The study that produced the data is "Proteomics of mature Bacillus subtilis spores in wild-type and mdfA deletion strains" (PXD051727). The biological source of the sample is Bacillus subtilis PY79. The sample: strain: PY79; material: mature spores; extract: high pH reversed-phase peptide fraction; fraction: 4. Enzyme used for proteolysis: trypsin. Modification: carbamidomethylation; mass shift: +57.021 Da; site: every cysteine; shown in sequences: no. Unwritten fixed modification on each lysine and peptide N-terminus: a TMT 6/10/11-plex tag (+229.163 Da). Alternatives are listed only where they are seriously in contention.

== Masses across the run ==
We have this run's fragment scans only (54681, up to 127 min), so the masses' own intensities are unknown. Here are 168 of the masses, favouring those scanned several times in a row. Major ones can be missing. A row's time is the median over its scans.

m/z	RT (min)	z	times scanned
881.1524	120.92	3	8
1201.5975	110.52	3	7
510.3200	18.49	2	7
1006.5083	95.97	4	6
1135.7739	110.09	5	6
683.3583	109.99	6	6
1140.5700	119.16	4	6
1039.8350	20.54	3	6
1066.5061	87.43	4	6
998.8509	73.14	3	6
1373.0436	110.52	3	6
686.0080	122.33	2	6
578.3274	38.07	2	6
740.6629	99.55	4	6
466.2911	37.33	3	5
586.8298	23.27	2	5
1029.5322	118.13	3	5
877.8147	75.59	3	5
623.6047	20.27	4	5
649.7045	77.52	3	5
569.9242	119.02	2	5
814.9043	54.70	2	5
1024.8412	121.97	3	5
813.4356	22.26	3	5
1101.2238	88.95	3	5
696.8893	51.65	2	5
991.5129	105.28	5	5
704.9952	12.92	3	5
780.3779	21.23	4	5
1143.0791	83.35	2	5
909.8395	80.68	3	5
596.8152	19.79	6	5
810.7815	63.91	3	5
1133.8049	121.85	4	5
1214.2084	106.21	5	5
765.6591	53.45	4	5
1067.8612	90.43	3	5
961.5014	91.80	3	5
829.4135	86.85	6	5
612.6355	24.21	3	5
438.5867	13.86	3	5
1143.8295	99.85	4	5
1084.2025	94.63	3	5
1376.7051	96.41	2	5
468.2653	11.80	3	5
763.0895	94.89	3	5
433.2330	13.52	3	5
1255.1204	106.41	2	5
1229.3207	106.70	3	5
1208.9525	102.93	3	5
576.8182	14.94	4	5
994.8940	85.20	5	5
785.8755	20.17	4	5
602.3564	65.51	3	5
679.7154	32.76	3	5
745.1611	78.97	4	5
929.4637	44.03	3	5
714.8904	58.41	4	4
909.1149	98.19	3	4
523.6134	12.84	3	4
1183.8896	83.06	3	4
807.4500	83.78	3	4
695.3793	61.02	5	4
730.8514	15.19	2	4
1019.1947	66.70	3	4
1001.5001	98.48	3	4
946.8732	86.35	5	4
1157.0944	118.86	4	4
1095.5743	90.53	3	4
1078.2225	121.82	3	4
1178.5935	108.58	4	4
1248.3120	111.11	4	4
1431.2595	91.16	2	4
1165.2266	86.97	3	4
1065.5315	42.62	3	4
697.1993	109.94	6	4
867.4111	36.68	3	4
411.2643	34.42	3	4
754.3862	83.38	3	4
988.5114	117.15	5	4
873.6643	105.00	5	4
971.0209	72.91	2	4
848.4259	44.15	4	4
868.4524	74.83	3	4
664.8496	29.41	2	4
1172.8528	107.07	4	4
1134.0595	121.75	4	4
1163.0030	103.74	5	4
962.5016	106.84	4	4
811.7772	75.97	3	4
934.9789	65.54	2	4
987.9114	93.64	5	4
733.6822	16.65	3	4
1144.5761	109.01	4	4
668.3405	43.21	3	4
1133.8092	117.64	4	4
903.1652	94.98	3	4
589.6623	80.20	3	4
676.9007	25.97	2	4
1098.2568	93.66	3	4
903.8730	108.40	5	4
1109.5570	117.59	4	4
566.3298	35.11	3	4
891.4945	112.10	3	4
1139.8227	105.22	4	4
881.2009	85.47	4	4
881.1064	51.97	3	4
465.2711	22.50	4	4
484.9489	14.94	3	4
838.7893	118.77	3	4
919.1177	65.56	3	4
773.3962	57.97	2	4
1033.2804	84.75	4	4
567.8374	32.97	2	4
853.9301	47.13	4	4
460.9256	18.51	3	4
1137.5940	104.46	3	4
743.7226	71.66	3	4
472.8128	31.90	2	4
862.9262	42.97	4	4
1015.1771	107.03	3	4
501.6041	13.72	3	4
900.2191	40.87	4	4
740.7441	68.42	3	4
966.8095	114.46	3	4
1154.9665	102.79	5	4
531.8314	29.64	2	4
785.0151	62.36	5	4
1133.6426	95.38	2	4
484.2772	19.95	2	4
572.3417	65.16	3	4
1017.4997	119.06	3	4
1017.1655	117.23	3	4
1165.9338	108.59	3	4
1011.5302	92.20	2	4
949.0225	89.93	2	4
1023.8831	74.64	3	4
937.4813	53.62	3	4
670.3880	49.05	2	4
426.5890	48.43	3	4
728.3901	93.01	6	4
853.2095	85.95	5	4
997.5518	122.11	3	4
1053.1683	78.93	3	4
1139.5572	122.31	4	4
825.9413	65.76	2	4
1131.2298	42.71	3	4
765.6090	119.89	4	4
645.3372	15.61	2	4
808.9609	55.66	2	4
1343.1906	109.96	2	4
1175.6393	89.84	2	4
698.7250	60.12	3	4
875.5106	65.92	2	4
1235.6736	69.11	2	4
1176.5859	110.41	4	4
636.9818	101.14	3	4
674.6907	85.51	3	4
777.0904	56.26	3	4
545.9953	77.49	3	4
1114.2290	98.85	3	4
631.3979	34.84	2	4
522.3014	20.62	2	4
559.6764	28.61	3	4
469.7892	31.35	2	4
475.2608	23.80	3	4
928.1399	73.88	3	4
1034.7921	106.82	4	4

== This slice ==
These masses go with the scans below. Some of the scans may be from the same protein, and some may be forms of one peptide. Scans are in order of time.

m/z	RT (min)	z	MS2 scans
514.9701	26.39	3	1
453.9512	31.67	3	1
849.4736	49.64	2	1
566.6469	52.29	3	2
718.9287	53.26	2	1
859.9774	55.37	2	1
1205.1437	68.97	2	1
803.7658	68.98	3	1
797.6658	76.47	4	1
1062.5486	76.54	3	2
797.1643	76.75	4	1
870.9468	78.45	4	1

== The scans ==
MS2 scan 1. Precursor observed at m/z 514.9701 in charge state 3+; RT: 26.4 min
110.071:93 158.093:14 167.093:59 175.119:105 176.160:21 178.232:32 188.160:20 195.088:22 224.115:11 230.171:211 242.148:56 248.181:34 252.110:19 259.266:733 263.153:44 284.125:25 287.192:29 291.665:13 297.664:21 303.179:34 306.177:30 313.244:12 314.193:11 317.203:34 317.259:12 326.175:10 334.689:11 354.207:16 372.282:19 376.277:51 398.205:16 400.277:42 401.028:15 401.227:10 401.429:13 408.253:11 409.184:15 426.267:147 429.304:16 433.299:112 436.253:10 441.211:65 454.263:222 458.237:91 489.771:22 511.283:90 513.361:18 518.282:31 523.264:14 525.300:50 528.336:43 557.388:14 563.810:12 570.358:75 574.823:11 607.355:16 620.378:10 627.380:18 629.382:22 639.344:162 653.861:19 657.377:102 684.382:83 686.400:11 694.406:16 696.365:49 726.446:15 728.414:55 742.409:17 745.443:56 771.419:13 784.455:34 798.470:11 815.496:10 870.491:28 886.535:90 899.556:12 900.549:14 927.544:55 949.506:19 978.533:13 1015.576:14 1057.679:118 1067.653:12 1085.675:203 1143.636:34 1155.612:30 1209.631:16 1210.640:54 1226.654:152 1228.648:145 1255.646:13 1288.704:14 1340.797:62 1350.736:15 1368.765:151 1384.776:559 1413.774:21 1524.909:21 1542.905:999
Peak annotations:
| m/z | ion |
|---|---|
| 175.119 | y1 +R |
| 458.237 | y4 +PGE |
| 815.496 | y5 +K |
| 408.253 | y5^2+ |
| 886.535 | y6 +A |
| 1015.576 | y7 +E |
| 1143.636 | y8 +Q |
| 287.192 | b1 +G |
| 400.277 | b2 +L |
| 528.336 | b3 +Q |
| 657.377 | b4 +E |
| 728.414 | b5 +A |
| 1085.675 | b6 +K |
| 620.378 | b8^2+ +PG |
| 158.093 | y1-17 |
| 441.211 | y4-17 |
| 798.470 | y5-17 |
| 563.810 | y8-17^2+ |
| 372.282 | a2 |
| 629.382 | a4 |
| 1057.679 | a6 |
| 1542.905 | precursor |
| 230.171 | intact tag |
ID: GLQEAKPGER
Estimated confidence: 99%
Source protein: Methionine aminopeptidase 1 (map, P19994)

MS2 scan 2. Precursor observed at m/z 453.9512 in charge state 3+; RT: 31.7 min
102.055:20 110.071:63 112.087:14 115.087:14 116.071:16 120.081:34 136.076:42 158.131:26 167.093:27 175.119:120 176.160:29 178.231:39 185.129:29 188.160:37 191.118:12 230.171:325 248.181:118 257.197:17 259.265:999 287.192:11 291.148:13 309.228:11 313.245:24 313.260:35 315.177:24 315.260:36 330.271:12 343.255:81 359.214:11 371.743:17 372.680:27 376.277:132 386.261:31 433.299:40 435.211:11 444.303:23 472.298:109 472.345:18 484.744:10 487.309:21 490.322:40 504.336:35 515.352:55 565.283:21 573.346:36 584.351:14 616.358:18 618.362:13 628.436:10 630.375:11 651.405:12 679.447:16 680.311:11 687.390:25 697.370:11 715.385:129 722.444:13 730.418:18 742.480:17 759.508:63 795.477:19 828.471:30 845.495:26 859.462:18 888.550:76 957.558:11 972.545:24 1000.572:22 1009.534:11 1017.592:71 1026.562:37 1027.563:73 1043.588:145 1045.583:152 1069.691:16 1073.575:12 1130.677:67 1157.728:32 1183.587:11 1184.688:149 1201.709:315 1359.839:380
Peak annotations:
| m/z | ion |
|---|---|
| 175.119 | y1 +R |
| 759.508 | y4 +NIK |
| 888.550 | y5 +E |
| 1017.592 | y6 +E |
| 343.255 | b1 +I |
| 472.298 | b2 +E |
| 715.385 | b4 +EN |
| 828.471 | b5 +I |
| 515.352 | y2-17 |
| 628.436 | y3-17 |
| 742.480 | y4-17 |
| 371.743 | y4-17^2+ |
| 1000.572 | y6-17 |
| 697.370 | b4-18 |
| 315.260 | a1 |
| 444.303 | a2 |
| 573.346 | a3 |
| 687.390 | a4 |
| 1359.839 | precursor |
| 102.055 | imm E |
| 112.087 | imm R-17 |
| 230.171 | intact tag |
ID: IEENIKR
Estimated confidence: 95%
Source protein: Uncharacterized protein YpbG (ypbG, P50733)

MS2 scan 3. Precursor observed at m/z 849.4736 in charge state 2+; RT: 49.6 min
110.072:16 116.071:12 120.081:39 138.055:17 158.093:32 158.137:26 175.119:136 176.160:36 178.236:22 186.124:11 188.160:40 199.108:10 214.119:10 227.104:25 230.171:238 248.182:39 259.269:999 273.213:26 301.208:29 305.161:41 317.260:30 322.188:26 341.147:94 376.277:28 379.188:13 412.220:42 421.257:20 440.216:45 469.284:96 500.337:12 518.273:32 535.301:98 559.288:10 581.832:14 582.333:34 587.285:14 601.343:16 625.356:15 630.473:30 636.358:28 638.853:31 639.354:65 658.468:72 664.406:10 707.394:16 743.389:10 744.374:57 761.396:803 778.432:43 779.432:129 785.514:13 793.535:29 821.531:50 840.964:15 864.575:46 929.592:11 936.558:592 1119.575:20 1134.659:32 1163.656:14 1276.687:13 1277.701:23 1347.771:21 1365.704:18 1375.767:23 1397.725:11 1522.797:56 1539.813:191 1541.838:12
Peak annotations:
| m/z | ion |
|---|---|
| 175.119 | y1 +R |
| 322.188 | y2 +F |
| 421.257 | y3 +V |
| 535.301 | y4 +N |
| 761.396 | y6 +PE |
| 301.208 | b1 +A |
| 658.468 | b2 +K |
| 821.531 | b3 +Y |
| 936.558 | b4 +D |
| 581.832 | b6^2+ +PE |
| 1276.687 | b7 +N |
| 638.853 | b7^2+ |
| 1375.767 | b8 +V |
| 158.093 | y1-17 |
| 305.161 | y2-17 |
| 518.273 | y4-17 |
| 743.389 | y6-18 |
| 744.374 | y6-17 |
| 273.213 | a1 |
| 630.473 | a2 |
| 793.535 | a3 |
| 1347.771 | a8 |
| 186.124 | int. NV-28 |
| 199.108 | int. PE-28 |
| 214.119 | int. NV |
| 227.104 | int. PE |
| 341.147 | int. PEN |
| 440.216 | int. PENV |
| 587.285 | int. PENVF |
| 636.358 | int. KYD |
| 120.081 | imm F |
| 230.171 | intact tag |
| 582.333 | b6^2+ 13C |
| 639.354 | b7^2+ 13C |
| 1277.701 | b7 13C |
ID: AKYDPENVFR at M+1
Estimated confidence: 99%
Source protein: Uncharacterized FAD-linked oxidoreductase YvdP (yvdP, O06997)

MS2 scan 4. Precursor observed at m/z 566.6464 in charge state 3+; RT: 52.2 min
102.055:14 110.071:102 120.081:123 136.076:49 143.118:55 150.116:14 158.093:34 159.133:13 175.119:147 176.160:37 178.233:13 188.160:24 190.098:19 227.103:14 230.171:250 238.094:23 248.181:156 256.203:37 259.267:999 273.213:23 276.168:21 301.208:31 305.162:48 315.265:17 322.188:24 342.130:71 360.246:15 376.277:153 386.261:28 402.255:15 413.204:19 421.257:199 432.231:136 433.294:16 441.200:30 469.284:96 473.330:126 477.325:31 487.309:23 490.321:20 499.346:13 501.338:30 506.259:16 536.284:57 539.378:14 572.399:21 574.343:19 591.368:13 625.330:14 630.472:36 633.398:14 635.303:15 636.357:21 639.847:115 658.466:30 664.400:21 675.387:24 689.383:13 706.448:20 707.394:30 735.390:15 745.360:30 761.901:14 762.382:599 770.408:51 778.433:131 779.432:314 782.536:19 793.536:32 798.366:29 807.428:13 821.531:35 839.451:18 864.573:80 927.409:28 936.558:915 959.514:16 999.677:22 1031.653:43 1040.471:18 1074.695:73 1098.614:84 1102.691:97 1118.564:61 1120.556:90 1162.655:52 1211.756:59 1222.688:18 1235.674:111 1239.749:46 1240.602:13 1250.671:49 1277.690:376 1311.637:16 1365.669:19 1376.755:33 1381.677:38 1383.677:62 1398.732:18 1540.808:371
Peak annotations:
| m/z | ion |
|---|---|
| 175.119 | y1 +R |
| 322.188 | y2 +F |
| 421.257 | y3 +V |
| 536.284 | y4 +N[+0.9840] |
| 762.382 | y6 +PE |
| 1040.471 | y8 +YD |
| 301.208 | b1 +A |
| 658.466 | b2 +K |
| 821.531 | b3 +Y |
| 936.558 | b4 +D |
| 1162.655 | b6 +PE |
| 1277.690 | b7 +N[+0.9840] |
| 1376.755 | b8 +V |
| 158.093 | y1-17 |
| 305.162 | y2-17 |
| 745.360 | y6-17 |
| 273.213 | a1 |
| 630.472 | a2 |
| 793.536 | a3 |
| 342.130 | int. DPE |
| 441.200 | int. PEN[+0.9840]V |
| 636.357 | int. KYD |
| 102.055 | imm E |
| 120.081 | imm F |
| 136.076 | imm Y |
| 230.171 | intact tag |
ID: AKYDPEN[+0.9840]VFR
Estimated confidence: 99%
Source protein: Uncharacterized FAD-linked oxidoreductase YvdP (yvdP, O06997)

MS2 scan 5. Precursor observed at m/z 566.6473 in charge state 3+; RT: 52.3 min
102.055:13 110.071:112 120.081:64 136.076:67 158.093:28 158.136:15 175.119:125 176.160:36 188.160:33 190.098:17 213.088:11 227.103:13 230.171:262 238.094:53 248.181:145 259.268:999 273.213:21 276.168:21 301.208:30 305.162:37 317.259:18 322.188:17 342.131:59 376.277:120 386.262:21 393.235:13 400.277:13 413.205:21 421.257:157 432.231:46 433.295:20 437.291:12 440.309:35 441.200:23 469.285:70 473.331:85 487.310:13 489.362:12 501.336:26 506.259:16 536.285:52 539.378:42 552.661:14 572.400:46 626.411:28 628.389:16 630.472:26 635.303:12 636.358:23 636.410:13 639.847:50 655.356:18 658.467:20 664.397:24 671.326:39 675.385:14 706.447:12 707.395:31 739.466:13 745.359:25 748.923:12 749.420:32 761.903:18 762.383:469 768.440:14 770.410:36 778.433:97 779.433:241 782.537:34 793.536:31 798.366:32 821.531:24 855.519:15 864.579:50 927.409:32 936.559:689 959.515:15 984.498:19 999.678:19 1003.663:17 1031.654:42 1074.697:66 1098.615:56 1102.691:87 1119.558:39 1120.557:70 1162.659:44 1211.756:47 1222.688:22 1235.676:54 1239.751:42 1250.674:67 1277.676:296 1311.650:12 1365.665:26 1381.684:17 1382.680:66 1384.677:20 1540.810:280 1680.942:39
Same precursor as scan 4 and at about the same time. Shared peaks include that scan's b4, b6, b7, y1, y2, y3, y4 and y6.
Peak annotations:
| m/z | ion |
|---|---|
| 175.119 | y1 +R |
| 322.188 | y2 +F |
| 421.257 | y3 +V |
| 536.285 | y4 +N[+0.9840] |
| 762.383 | y6 +PE |
| 301.208 | b1 +A |
| 658.467 | b2 +K |
| 821.531 | b3 +Y |
| 936.559 | b4 +D |
| 1162.659 | b6 +PE |
| 1277.676 | b7 +N[+0.9840] |
| 158.093 | y1-17 |
| 305.162 | y2-17 |
| 745.359 | y6-17 |
| 273.213 | a1 |
| 630.472 | a2 |
| 793.536 | a3 |
| 342.131 | int. DPE |
| 441.200 | int. PEN[+0.9840]V |
| 636.358 | int. KYD |
| 102.055 | imm E |
| 120.081 | imm F |
| 136.076 | imm Y |
| 230.171 | intact tag |
ID: AKYDPEN[+0.9840]VFR
Estimated confidence: 99%
Source protein: Uncharacterized FAD-linked oxidoreductase YvdP (yvdP, O06997)

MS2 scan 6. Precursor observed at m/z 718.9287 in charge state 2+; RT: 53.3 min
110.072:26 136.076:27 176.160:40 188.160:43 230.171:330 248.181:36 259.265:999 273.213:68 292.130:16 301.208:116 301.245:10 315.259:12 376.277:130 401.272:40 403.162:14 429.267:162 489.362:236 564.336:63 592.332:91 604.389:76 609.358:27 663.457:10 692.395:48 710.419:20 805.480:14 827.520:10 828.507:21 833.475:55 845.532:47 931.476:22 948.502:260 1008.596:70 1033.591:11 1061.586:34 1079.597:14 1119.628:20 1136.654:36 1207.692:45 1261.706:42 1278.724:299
Peak annotations:
| m/z | ion |
|---|---|
| 376.277 | y1 +K |
| 489.362 | y2 +L |
| 604.389 | y3 +D |
| 845.532 | y5 +QL |
| 1008.596 | y6 +Y |
| 1136.654 | y7 +Q |
| 301.208 | b1 +A |
| 429.267 | b2 +Q |
| 592.332 | b3 +Y |
| 833.475 | b5 +QL |
| 948.502 | b6 +D |
| 1061.586 | b7 +L |
| 827.520 | y5-18 |
| 828.507 | y5-17 |
| 1119.628 | y7-17 |
| 931.476 | b6-17 |
| 273.213 | a1 |
| 401.272 | a2 |
| 564.336 | a3 |
| 805.480 | a5 |
| 1033.591 | a7 |
| 710.419 | precursor-17^2+ |
| 292.130 | int. QY |
| 136.076 | imm Y |
| 230.171 | intact tag |
ID: AQYQLDLK
Estimated confidence: 99%
Source protein: Purine nucleoside phosphorylase YlmD (ylmD, O31726)

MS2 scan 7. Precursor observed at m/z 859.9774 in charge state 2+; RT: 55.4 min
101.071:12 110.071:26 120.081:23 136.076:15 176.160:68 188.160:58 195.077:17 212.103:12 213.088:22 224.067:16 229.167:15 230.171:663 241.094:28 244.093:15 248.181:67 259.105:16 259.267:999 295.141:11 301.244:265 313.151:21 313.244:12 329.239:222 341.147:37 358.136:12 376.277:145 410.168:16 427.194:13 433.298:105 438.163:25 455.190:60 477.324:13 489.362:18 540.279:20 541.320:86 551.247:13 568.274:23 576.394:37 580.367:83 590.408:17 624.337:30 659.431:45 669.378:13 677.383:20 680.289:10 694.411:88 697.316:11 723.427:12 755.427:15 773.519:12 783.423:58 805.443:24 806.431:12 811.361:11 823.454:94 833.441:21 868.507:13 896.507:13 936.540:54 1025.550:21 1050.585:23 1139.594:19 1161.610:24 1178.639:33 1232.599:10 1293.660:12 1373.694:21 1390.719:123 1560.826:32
Peak annotations:
| m/z | ion |
|---|---|
| 376.277 | y1 +K |
| 433.298 | y2 +G |
| 580.367 | y3 +F |
| 694.411 | y4 +N |
| 823.454 | y5 +E |
| 936.540 | y6 +I |
| 1050.585 | y7 +N |
| 1178.639 | y8 +Q |
| 1293.660 | y9 +D |
| 1390.719 | y10 +P |
| 329.239 | b1 +V |
| 541.320 | b3 +PD |
| 669.378 | b4 +Q |
| 783.423 | b5 +N |
| 896.507 | b6 +I |
| 1025.550 | b7 +E |
| 1139.594 | b8 +N |
| 677.383 | y4-17 |
| 805.443 | y5-18 |
| 806.431 | y5-17 |
| 1161.610 | y8-17 |
| 1373.694 | y10-17 |
| 301.244 | a1 |
| 755.427 | a5 |
| 868.507 | a6 |
| 341.147 | int. PDQ |
| 358.136 | int. DQN |
| 455.190 | int. PDQN |
| 568.274 | int. PDQNI |
| 697.316 | int. PDQNIE |
| 101.071 | imm Q |
| 120.081 | imm F |
| 230.171 | intact tag |
ID: VPDQNIENFGK
Estimated confidence: 99%
Source protein: Uncharacterized FAD-linked oxidoreductase YvdP (yvdP, O06997)

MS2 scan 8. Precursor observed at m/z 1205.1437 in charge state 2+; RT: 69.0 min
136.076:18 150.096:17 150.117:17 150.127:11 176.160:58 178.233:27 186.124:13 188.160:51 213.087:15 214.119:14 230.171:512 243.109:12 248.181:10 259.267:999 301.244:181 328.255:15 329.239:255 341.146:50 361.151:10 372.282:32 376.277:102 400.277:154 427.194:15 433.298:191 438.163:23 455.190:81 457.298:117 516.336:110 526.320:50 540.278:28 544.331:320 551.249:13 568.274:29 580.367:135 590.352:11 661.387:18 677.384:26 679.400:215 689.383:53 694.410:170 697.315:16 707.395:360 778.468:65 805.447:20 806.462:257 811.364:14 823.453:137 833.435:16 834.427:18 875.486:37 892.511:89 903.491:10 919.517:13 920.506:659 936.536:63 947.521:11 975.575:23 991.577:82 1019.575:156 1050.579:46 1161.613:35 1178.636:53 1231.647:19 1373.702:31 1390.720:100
Relative to scan 7, the neutral mass is about 690.33 Da heavier. Shared peaks include scan 7's y2, y3, y4, y5, y6, y7, y8 and y10. Shifted by that mass: that scan's b3 to 1231.647 (b10 here).
Peak annotations:
| m/z | ion |
|---|---|
| 376.277 | y1 +K |
| 433.298 | y2 +G |
| 580.367 | y3 +F |
| 694.410 | y4 +N |
| 823.453 | y5 +E |
| 936.536 | y6 +I |
| 1050.579 | y7 +N |
| 1178.636 | y8 +Q |
| 1390.720 | y10 +PD |
| 329.239 | b1 +V |
| 400.277 | b2 +A |
| 457.298 | b3 +G |
| 544.331 | b4 +S |
| 707.395 | b5 +Y |
| 806.462 | b6 +V |
| 920.506 | b7 +N |
| 1019.575 | b8 +V |
| 1231.647 | b10 +PD |
| 677.384 | y4-17 |
| 805.447 | y5-18 |
| 919.517 | y6-17 |
| 1161.613 | y8-17 |
| 1373.702 | y10-17 |
| 526.320 | b4-18 |
| 689.383 | b5-18 |
| 301.244 | a1 |
| 372.282 | a2 |
| 516.336 | a4 |
| 679.400 | a5 |
| 778.468 | a6 |
| 892.511 | a7 |
| 991.577 | a8 |
| 186.124 | int. VN-28 |
| 213.087 | int. PD |
| 214.119 | int. VN |
| 243.109 | int. QN |
| 341.146 | int. PDQ |
| 455.190 | int. PDQN |
| 568.274 | int. PDQNI |
| 697.315 | int. PDQNIE |
| 136.076 | imm Y |
| 230.171 | intact tag |
ID: VAGSYVNVPDQNIENFGK
Estimated confidence: 99%
Source protein: Uncharacterized FAD-linked oxidoreductase YvdP (yvdP, O06997)

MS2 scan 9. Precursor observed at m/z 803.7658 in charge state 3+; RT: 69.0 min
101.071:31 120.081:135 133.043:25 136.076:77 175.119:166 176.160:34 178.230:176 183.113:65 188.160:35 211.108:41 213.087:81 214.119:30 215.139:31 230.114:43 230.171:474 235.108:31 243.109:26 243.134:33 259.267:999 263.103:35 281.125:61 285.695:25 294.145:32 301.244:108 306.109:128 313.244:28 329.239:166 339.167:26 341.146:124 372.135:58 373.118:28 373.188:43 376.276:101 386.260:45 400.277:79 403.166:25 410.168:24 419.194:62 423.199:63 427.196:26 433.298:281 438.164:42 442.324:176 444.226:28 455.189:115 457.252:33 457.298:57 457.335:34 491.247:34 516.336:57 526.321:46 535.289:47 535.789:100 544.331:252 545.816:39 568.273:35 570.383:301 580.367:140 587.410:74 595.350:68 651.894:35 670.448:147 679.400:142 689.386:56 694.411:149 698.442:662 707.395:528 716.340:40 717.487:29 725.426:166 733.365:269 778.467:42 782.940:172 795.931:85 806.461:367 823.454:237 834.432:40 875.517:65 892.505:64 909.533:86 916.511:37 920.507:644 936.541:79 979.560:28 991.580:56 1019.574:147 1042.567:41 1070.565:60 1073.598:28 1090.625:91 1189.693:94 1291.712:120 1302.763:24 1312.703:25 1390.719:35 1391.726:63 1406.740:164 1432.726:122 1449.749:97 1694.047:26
Same neutral mass as scan 8, at another charge and at about the same time. Shared peaks include scan 8's b8, y1, y2, y3, y4, y5, y6 and y10.
Peak annotations:
| m/z | ion |
|---|---|
| 376.276 | y1 +K |
| 433.298 | y2 +G |
| 580.367 | y3 +F |
| 694.411 | y4 +N |
| 823.454 | y5 +E |
| 936.541 | y6 +I |
| 1390.719 | y10 |
| 329.239 | b1 +V |
| 400.277 | b2 +A |
| 457.298 | b3 +G |
| 544.331 | b4 +S |
| 707.395 | b5 +Y |
| 806.461 | b6 +V |
| 920.507 | b7 +N |
| 1019.574 | b8 +V |
| 526.321 | b4-18 |
| 689.386 | b5-18 |
| 301.244 | a1 |
| 516.336 | a4 |
| 679.400 | a5 |
| 778.467 | a6 |
| 892.505 | a7 |
| 991.580 | a8 |
| 341.146 | int. PDQ |
| 455.189 | int. PDQN |
| 568.273 | int. PDQNI |
| 101.071 | imm Q |
| 120.081 | imm F |
| 136.076 | imm Y |
| 230.171 | intact tag |
ID: VAGSYVNVPDQNIENFGK
Estimated confidence: 99%
Source protein: Uncharacterized FAD-linked oxidoreductase YvdP (yvdP, O06997)

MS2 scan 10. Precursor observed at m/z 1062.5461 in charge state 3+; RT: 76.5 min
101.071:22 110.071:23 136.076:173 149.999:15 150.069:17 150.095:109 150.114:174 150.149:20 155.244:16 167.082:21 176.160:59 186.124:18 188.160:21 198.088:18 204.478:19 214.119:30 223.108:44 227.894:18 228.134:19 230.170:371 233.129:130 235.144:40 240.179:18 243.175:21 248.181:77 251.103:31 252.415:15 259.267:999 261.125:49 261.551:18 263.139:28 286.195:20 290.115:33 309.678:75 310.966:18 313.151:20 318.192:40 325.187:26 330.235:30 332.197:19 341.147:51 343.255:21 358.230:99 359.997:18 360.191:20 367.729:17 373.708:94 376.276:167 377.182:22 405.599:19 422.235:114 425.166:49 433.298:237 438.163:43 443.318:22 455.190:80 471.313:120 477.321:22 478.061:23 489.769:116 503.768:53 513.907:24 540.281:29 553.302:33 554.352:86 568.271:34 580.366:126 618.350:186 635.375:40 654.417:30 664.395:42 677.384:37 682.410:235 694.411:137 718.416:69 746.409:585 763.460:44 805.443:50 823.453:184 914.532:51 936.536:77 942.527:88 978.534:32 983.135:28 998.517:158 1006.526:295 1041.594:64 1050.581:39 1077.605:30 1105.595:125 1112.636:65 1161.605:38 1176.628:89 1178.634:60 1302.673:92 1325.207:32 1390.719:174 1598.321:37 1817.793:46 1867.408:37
Against scan 9, the neutral mass is about 776.34 Da heavier. Recurring here: that scan's y1, y2, y3, y4, y5, y6 and y10. Moved by the same mass: scan 9's b1 to 1105.595 (b7 here), b2 to 1176.628 (b8 here).
Peak annotations:
| m/z | ion |
|---|---|
| 376.276 | y1 +K |
| 433.298 | y2 +G |
| 580.366 | y3 +F |
| 694.411 | y4 +N |
| 823.453 | y5 +E |
| 936.536 | y6 +I |
| 1050.581 | y7 +N |
| 1178.634 | y8 +Q |
| 1390.719 | y10 +PD |
| 358.230 | b1 +Q |
| 471.313 | b2 +L |
| 618.350 | b3 +M[+15.9949] |
| 746.409 | b4 +Q |
| 1006.526 | b6 +PY |
| 1105.595 | b7 +V |
| 1176.628 | b8 +A |
| 677.384 | y4-17 |
| 805.443 | y5-18 |
| 1161.605 | y8-17 |
| 554.352 | b3-64 |
| 682.410 | b4-64 |
| 942.527 | b6-64 |
| 1041.594 | b7-64 |
| 1112.636 | b8-64 |
| 1302.673 | b10-18 |
| 330.235 | a1 |
| 443.318 | a2 |
| 718.416 | a4 |
| 978.534 | a6 |
| 1077.605 | a7 |
| 228.134 | int. VAG |
| 341.147 | int. PDQ |
| 360.191 | int. PYV |
| 377.182 | int. YVN |
| 455.190 | int. PDQN |
| 568.271 | int. PDQNI |
| 101.071 | imm Q |
| 136.076 | imm Y |
| 230.170 | intact tag |
ID: QLM[+15.9949]QPYVAGSYVNVPDQNIENFGK
Estimated confidence: 99%
Source protein: Uncharacterized FAD-linked oxidoreductase YvdP (yvdP, O06997)

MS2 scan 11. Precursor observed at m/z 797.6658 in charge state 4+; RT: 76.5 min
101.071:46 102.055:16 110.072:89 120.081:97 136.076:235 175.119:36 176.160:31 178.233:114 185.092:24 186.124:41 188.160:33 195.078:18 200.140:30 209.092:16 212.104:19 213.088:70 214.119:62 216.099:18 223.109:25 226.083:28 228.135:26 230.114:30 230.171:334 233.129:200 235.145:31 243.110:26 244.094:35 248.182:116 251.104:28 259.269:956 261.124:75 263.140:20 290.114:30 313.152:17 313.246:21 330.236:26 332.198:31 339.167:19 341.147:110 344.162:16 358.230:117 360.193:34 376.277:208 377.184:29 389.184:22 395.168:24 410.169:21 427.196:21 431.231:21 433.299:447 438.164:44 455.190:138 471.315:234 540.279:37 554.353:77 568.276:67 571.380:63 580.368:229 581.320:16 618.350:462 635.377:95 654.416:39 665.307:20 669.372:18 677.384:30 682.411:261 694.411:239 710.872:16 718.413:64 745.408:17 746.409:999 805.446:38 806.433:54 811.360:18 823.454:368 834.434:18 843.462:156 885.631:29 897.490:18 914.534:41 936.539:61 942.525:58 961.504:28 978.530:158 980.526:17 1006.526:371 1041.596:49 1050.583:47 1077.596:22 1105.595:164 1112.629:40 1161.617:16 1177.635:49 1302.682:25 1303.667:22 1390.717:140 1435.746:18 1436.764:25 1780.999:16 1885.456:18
Peak annotations:
| m/z | ion |
|---|---|
| 376.277 | y1 +K |
| 433.299 | y2 +G |
| 580.368 | y3 +F |
| 694.411 | y4 +N |
| 823.454 | y5 +E |
| 936.539 | y6 +I |
| 1050.583 | y7 +N |
| 1390.717 | y10 +PDQ |
| 358.230 | b1 +Q |
| 471.315 | b2 +L |
| 618.350 | b3 +M[+15.9949] |
| 746.409 | b4 +Q |
| 843.462 | b5 +P |
| 1006.526 | b6 +Y |
| 1105.595 | b7 +V |
| 677.384 | y4-17 |
| 805.446 | y5-18 |
| 806.433 | y5-17 |
| 1161.617 | y8-17 |
| 554.353 | b3-64 |
| 682.411 | b4-64 |
| 942.525 | b6-64 |
| 1041.596 | b7-64 |
| 1112.629 | b8-64 |
| 1302.682 | b10-18 |
| 1303.667 | b10-17 |
| 330.236 | a1 |
| 718.413 | a4 |
| 978.530 | a6 |
| 1077.596 | a7 |
| 185.092 | int. PD-28 |
| 186.124 | int. VN-28 |
| 200.140 | int. NI-28 |
| 213.088 | int. PD |
| 214.119 | int. VN |
| 216.099 | int. AGS |
| 223.109 | int. SY-28 |
| 228.135 | int. NI |
| 233.129 | int. PY-28 |
| 235.145 | int. YV-28 |
| 243.110 | int. QN |
| 244.094 | int. DQ |
| 251.104 | int. SY |
| 261.124 | int. PY |
| 263.140 | int. YV |
| 341.147 | int. PDQ |
| 360.193 | int. PYV |
| 377.184 | int. YVN |
| 389.184 | int. LM[+15.9949]Q |
| 431.231 | int. PYVA |
| 455.190 | int. PDQN |
| 568.276 | int. PDQNI |
| 101.071 | imm Q |
| 102.055 | imm E |
| 120.081 | imm F |
| 136.076 | imm Y |
| 230.171 | intact tag |
ID: QLM[+15.9949]QPYVAGSYVNVPDQNIENFGK at M+2
Estimated confidence: 85%
Other candidates: QLM[+15.9949]QPYVAGSYVN[+0.9840]VPDQNIENFGK at M+1 (15%)
Source protein: Uncharacterized FAD-linked oxidoreductase YvdP (yvdP, O06997)

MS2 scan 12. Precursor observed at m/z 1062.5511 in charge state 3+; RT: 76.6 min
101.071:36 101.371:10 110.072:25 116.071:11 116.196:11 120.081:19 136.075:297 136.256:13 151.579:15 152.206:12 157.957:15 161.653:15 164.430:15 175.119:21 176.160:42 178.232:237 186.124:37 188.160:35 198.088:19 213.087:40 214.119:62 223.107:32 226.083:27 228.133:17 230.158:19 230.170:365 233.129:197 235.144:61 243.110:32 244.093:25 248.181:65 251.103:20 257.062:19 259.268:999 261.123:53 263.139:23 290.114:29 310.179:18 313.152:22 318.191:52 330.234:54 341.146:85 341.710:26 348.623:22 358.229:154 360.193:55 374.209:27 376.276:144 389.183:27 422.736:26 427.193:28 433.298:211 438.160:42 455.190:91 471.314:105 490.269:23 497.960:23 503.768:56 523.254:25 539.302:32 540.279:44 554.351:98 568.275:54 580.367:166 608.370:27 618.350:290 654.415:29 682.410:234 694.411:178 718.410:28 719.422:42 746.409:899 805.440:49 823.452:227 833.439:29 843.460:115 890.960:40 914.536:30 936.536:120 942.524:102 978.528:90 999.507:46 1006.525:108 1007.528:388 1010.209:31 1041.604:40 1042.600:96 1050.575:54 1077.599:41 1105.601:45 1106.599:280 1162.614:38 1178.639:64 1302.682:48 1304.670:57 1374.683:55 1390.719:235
Same precursor as scan 10 and at about the same time. The peaks in common include that scan's y2, y3, y4, y5, y6, y7, y8 and y10.
Peak annotations:
| m/z | ion |
|---|---|
| 376.276 | y1 +K |
| 433.298 | y2 +G |
| 580.367 | y3 +F |
| 694.411 | y4 +N |
| 823.452 | y5 +E |
| 936.536 | y6 +I |
| 1050.575 | y7 +N |
| 1178.639 | y8 +Q |
| 1390.719 | y10 +PD |
| 358.229 | b1 +Q |
| 471.314 | b2 +L |
| 618.350 | b3 +M[+15.9949] |
| 746.409 | b4 +Q |
| 843.460 | b5 +P |
| 1006.525 | b6 +Y |
| 1105.601 | b7 +V |
| 805.440 | y5-18 |
| 554.351 | b3-64 |
| 682.410 | b4-64 |
| 942.524 | b6-64 |
| 1302.682 | b10-18 |
| 330.234 | a1 |
| 718.410 | a4 |
| 978.528 | a6 |
| 1077.599 | a7 |
| 186.124 | int. VN-28 |
| 213.087 | int. PD |
| 214.119 | int. VN |
| 223.107 | int. SY-28 |
| 228.133 | int. NI |
| 233.129 | int. PY-28 |
| 235.144 | int. YV-28 |
| 243.110 | int. QN |
| 244.093 | int. DQ |
| 251.103 | int. SY |
| 261.123 | int. PY |
| 263.139 | int. YV |
| 341.146 | int. PDQ |
| 360.193 | int. PYV |
| 389.183 | int. LM[+15.9949]Q |
| 455.190 | int. PDQN |
| 568.275 | int. PDQNI |
| 101.071 | imm Q |
| 120.081 | imm F |
| 136.075 | imm Y |
| 230.170 | intact tag |
ID: QLM[+15.9949]QPYVAGSYVNVPDQNIENFGK
Estimated confidence: 99%
Source protein: Uncharacterized FAD-linked oxidoreductase YvdP (yvdP, O06997)

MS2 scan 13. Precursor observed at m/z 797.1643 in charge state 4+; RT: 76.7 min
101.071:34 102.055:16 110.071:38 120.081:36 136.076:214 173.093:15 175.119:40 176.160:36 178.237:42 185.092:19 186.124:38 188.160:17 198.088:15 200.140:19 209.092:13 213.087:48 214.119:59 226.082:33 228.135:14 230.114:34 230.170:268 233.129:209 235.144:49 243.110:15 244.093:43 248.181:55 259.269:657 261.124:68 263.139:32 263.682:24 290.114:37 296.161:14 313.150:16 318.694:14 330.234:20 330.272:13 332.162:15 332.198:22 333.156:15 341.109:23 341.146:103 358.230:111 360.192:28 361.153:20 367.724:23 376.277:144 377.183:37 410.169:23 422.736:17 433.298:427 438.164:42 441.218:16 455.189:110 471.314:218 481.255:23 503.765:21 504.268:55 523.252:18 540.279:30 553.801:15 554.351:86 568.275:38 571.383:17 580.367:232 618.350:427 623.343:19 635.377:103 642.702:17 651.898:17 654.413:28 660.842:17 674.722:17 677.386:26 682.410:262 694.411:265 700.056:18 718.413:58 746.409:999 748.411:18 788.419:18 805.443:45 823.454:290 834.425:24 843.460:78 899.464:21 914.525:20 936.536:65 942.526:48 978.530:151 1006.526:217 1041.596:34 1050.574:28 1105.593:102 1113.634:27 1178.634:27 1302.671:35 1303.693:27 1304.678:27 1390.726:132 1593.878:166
Same neutral mass as scan 12, at another charge and at about the same time. The peaks in common include that scan's y2, y3, y4, y5, y6, y7, y8 and y10.
Peak annotations:
| m/z | ion |
|---|---|
| 376.277 | y1 +K |
| 433.298 | y2 +G |
| 580.367 | y3 +F |
| 694.411 | y4 +N |
| 823.454 | y5 +E |
| 936.536 | y6 +I |
| 1050.574 | y7 +N |
| 1178.634 | y8 +Q |
| 1390.726 | y10 +PD |
| 358.230 | b1 +Q |
| 471.314 | b2 +L |
| 618.350 | b3 +M[+15.9949] |
| 746.409 | b4 +Q |
| 843.460 | b5 +P |
| 1006.526 | b6 +Y |
| 1105.593 | b7 +V |
| 677.386 | y4-17 |
| 805.443 | y5-18 |
| 554.351 | b3-64 |
| 682.410 | b4-64 |
| 942.526 | b6-64 |
| 1041.596 | b7-64 |
| 1302.671 | b10-18 |
| 330.234 | a1 |
| 718.413 | a4 |
| 978.530 | a6 |
| 185.092 | int. PD-28 |
| 186.124 | int. VN-28 |
| 200.140 | int. NI-28 |
| 213.087 | int. PD |
| 214.119 | int. VN |
| 228.135 | int. NI |
| 233.129 | int. PY-28 |
| 235.144 | int. YV-28 |
| 243.110 | int. QN |
| 244.093 | int. DQ |
| 261.124 | int. PY |
| 263.139 | int. YV |
| 341.146 | int. PDQ |
| 360.192 | int. PYV |
| 377.183 | int. YVN |
| 455.189 | int. PDQN |
| 568.275 | int. PDQNI |
| 101.071 | imm Q |
| 102.055 | imm E |
| 120.081 | imm F |
| 136.076 | imm Y |
| 230.170 | intact tag |
ID: QLM[+15.9949]QPYVAGSYVNVPDQNIENFGK
Estimated confidence: 99%
Source protein: Uncharacterized FAD-linked oxidoreductase YvdP (yvdP, O06997)

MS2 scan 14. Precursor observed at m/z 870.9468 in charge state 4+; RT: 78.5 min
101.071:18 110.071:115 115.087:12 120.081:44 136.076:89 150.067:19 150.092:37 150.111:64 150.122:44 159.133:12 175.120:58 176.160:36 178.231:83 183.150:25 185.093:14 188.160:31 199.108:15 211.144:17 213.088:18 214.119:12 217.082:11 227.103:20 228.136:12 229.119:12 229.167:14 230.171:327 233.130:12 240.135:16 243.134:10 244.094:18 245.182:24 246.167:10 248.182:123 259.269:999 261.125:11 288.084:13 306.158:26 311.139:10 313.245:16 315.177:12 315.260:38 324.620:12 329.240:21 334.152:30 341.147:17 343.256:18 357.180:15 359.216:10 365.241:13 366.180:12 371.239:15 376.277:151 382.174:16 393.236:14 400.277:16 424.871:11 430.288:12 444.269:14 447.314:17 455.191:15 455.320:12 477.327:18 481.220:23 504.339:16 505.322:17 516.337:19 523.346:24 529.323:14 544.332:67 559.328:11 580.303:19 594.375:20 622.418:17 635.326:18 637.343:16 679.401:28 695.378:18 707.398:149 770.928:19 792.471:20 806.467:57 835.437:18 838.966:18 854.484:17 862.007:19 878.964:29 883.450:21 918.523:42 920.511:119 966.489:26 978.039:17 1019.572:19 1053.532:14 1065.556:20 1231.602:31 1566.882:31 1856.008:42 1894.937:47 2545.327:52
Relative to scan 9, the neutral mass is about 1071.48 Da heavier. Shared peaks include that scan's b1, b2, b4, b5, b6, b7 and b8. Shifted by that mass: scan 9's y5 to 1894.937 (y14 here).
Peak annotations:
| m/z | ion |
|---|---|
| 175.120 | y1 +R |
| 635.326 | y6 |
| 883.450 | y13^2+ |
| 1894.937 | y14 +E |
| 1231.602 | y19^2+ |
| 329.240 | b1 +V |
| 400.277 | b2 +A |
| 544.332 | b4 +GS |
| 707.398 | b5 +Y |
| 806.467 | b6 +V |
| 920.511 | b7 +N |
| 1019.572 | b8 +V |
| 516.337 | a4 |
| 679.401 | a5 |
| 101.071 | imm Q |
| 120.081 | imm F |
| 136.076 | imm Y |
| 230.171 | intact tag |
ID: VAGSYVNVPDQNIENFGKEYYGANFAR
Estimated confidence: 90%
Source protein: Uncharacterized FAD-linked oxidoreductase YvdP (yvdP, O06997)

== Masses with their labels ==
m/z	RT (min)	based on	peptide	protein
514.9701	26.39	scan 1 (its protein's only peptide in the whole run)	GLQEAKPGER	map (rests on one peptide)
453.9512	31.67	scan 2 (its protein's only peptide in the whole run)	IEENIKR	ypbG (rests on one peptide)
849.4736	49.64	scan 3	AKYDPENVFR at M+1	yvdP
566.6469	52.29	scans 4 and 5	AKYDPEN[+0.9840]VFR	yvdP
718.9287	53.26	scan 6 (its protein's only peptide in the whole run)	AQYQLDLK	ylmD (rests on one peptide)
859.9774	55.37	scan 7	VPDQNIENFGK	yvdP
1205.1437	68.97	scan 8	VAGSYVNVPDQNIENFGK	yvdP
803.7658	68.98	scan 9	VAGSYVNVPDQNIENFGK	yvdP
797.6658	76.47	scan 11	QLM[+15.9949]QPYVAGSYVNVPDQNIENFGK at M+2	yvdP
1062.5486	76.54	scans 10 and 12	QLM[+15.9949]QPYVAGSYVNVPDQNIENFGK	yvdP
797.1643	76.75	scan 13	QLM[+15.9949]QPYVAGSYVNVPDQNIENFGK	yvdP
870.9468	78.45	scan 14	VAGSYVNVPDQNIENFGKEYYGANFAR	yvdP

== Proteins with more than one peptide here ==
- Scans 3, 4, 5, 7, 8, 9, 10, 11, 12, 13 and 14: 5 peptides of Uncharacterized FAD-linked oxidoreductase YvdP (yvdP, O06997). These scans cover residues 391-423 and 429-438 of its 447 residues.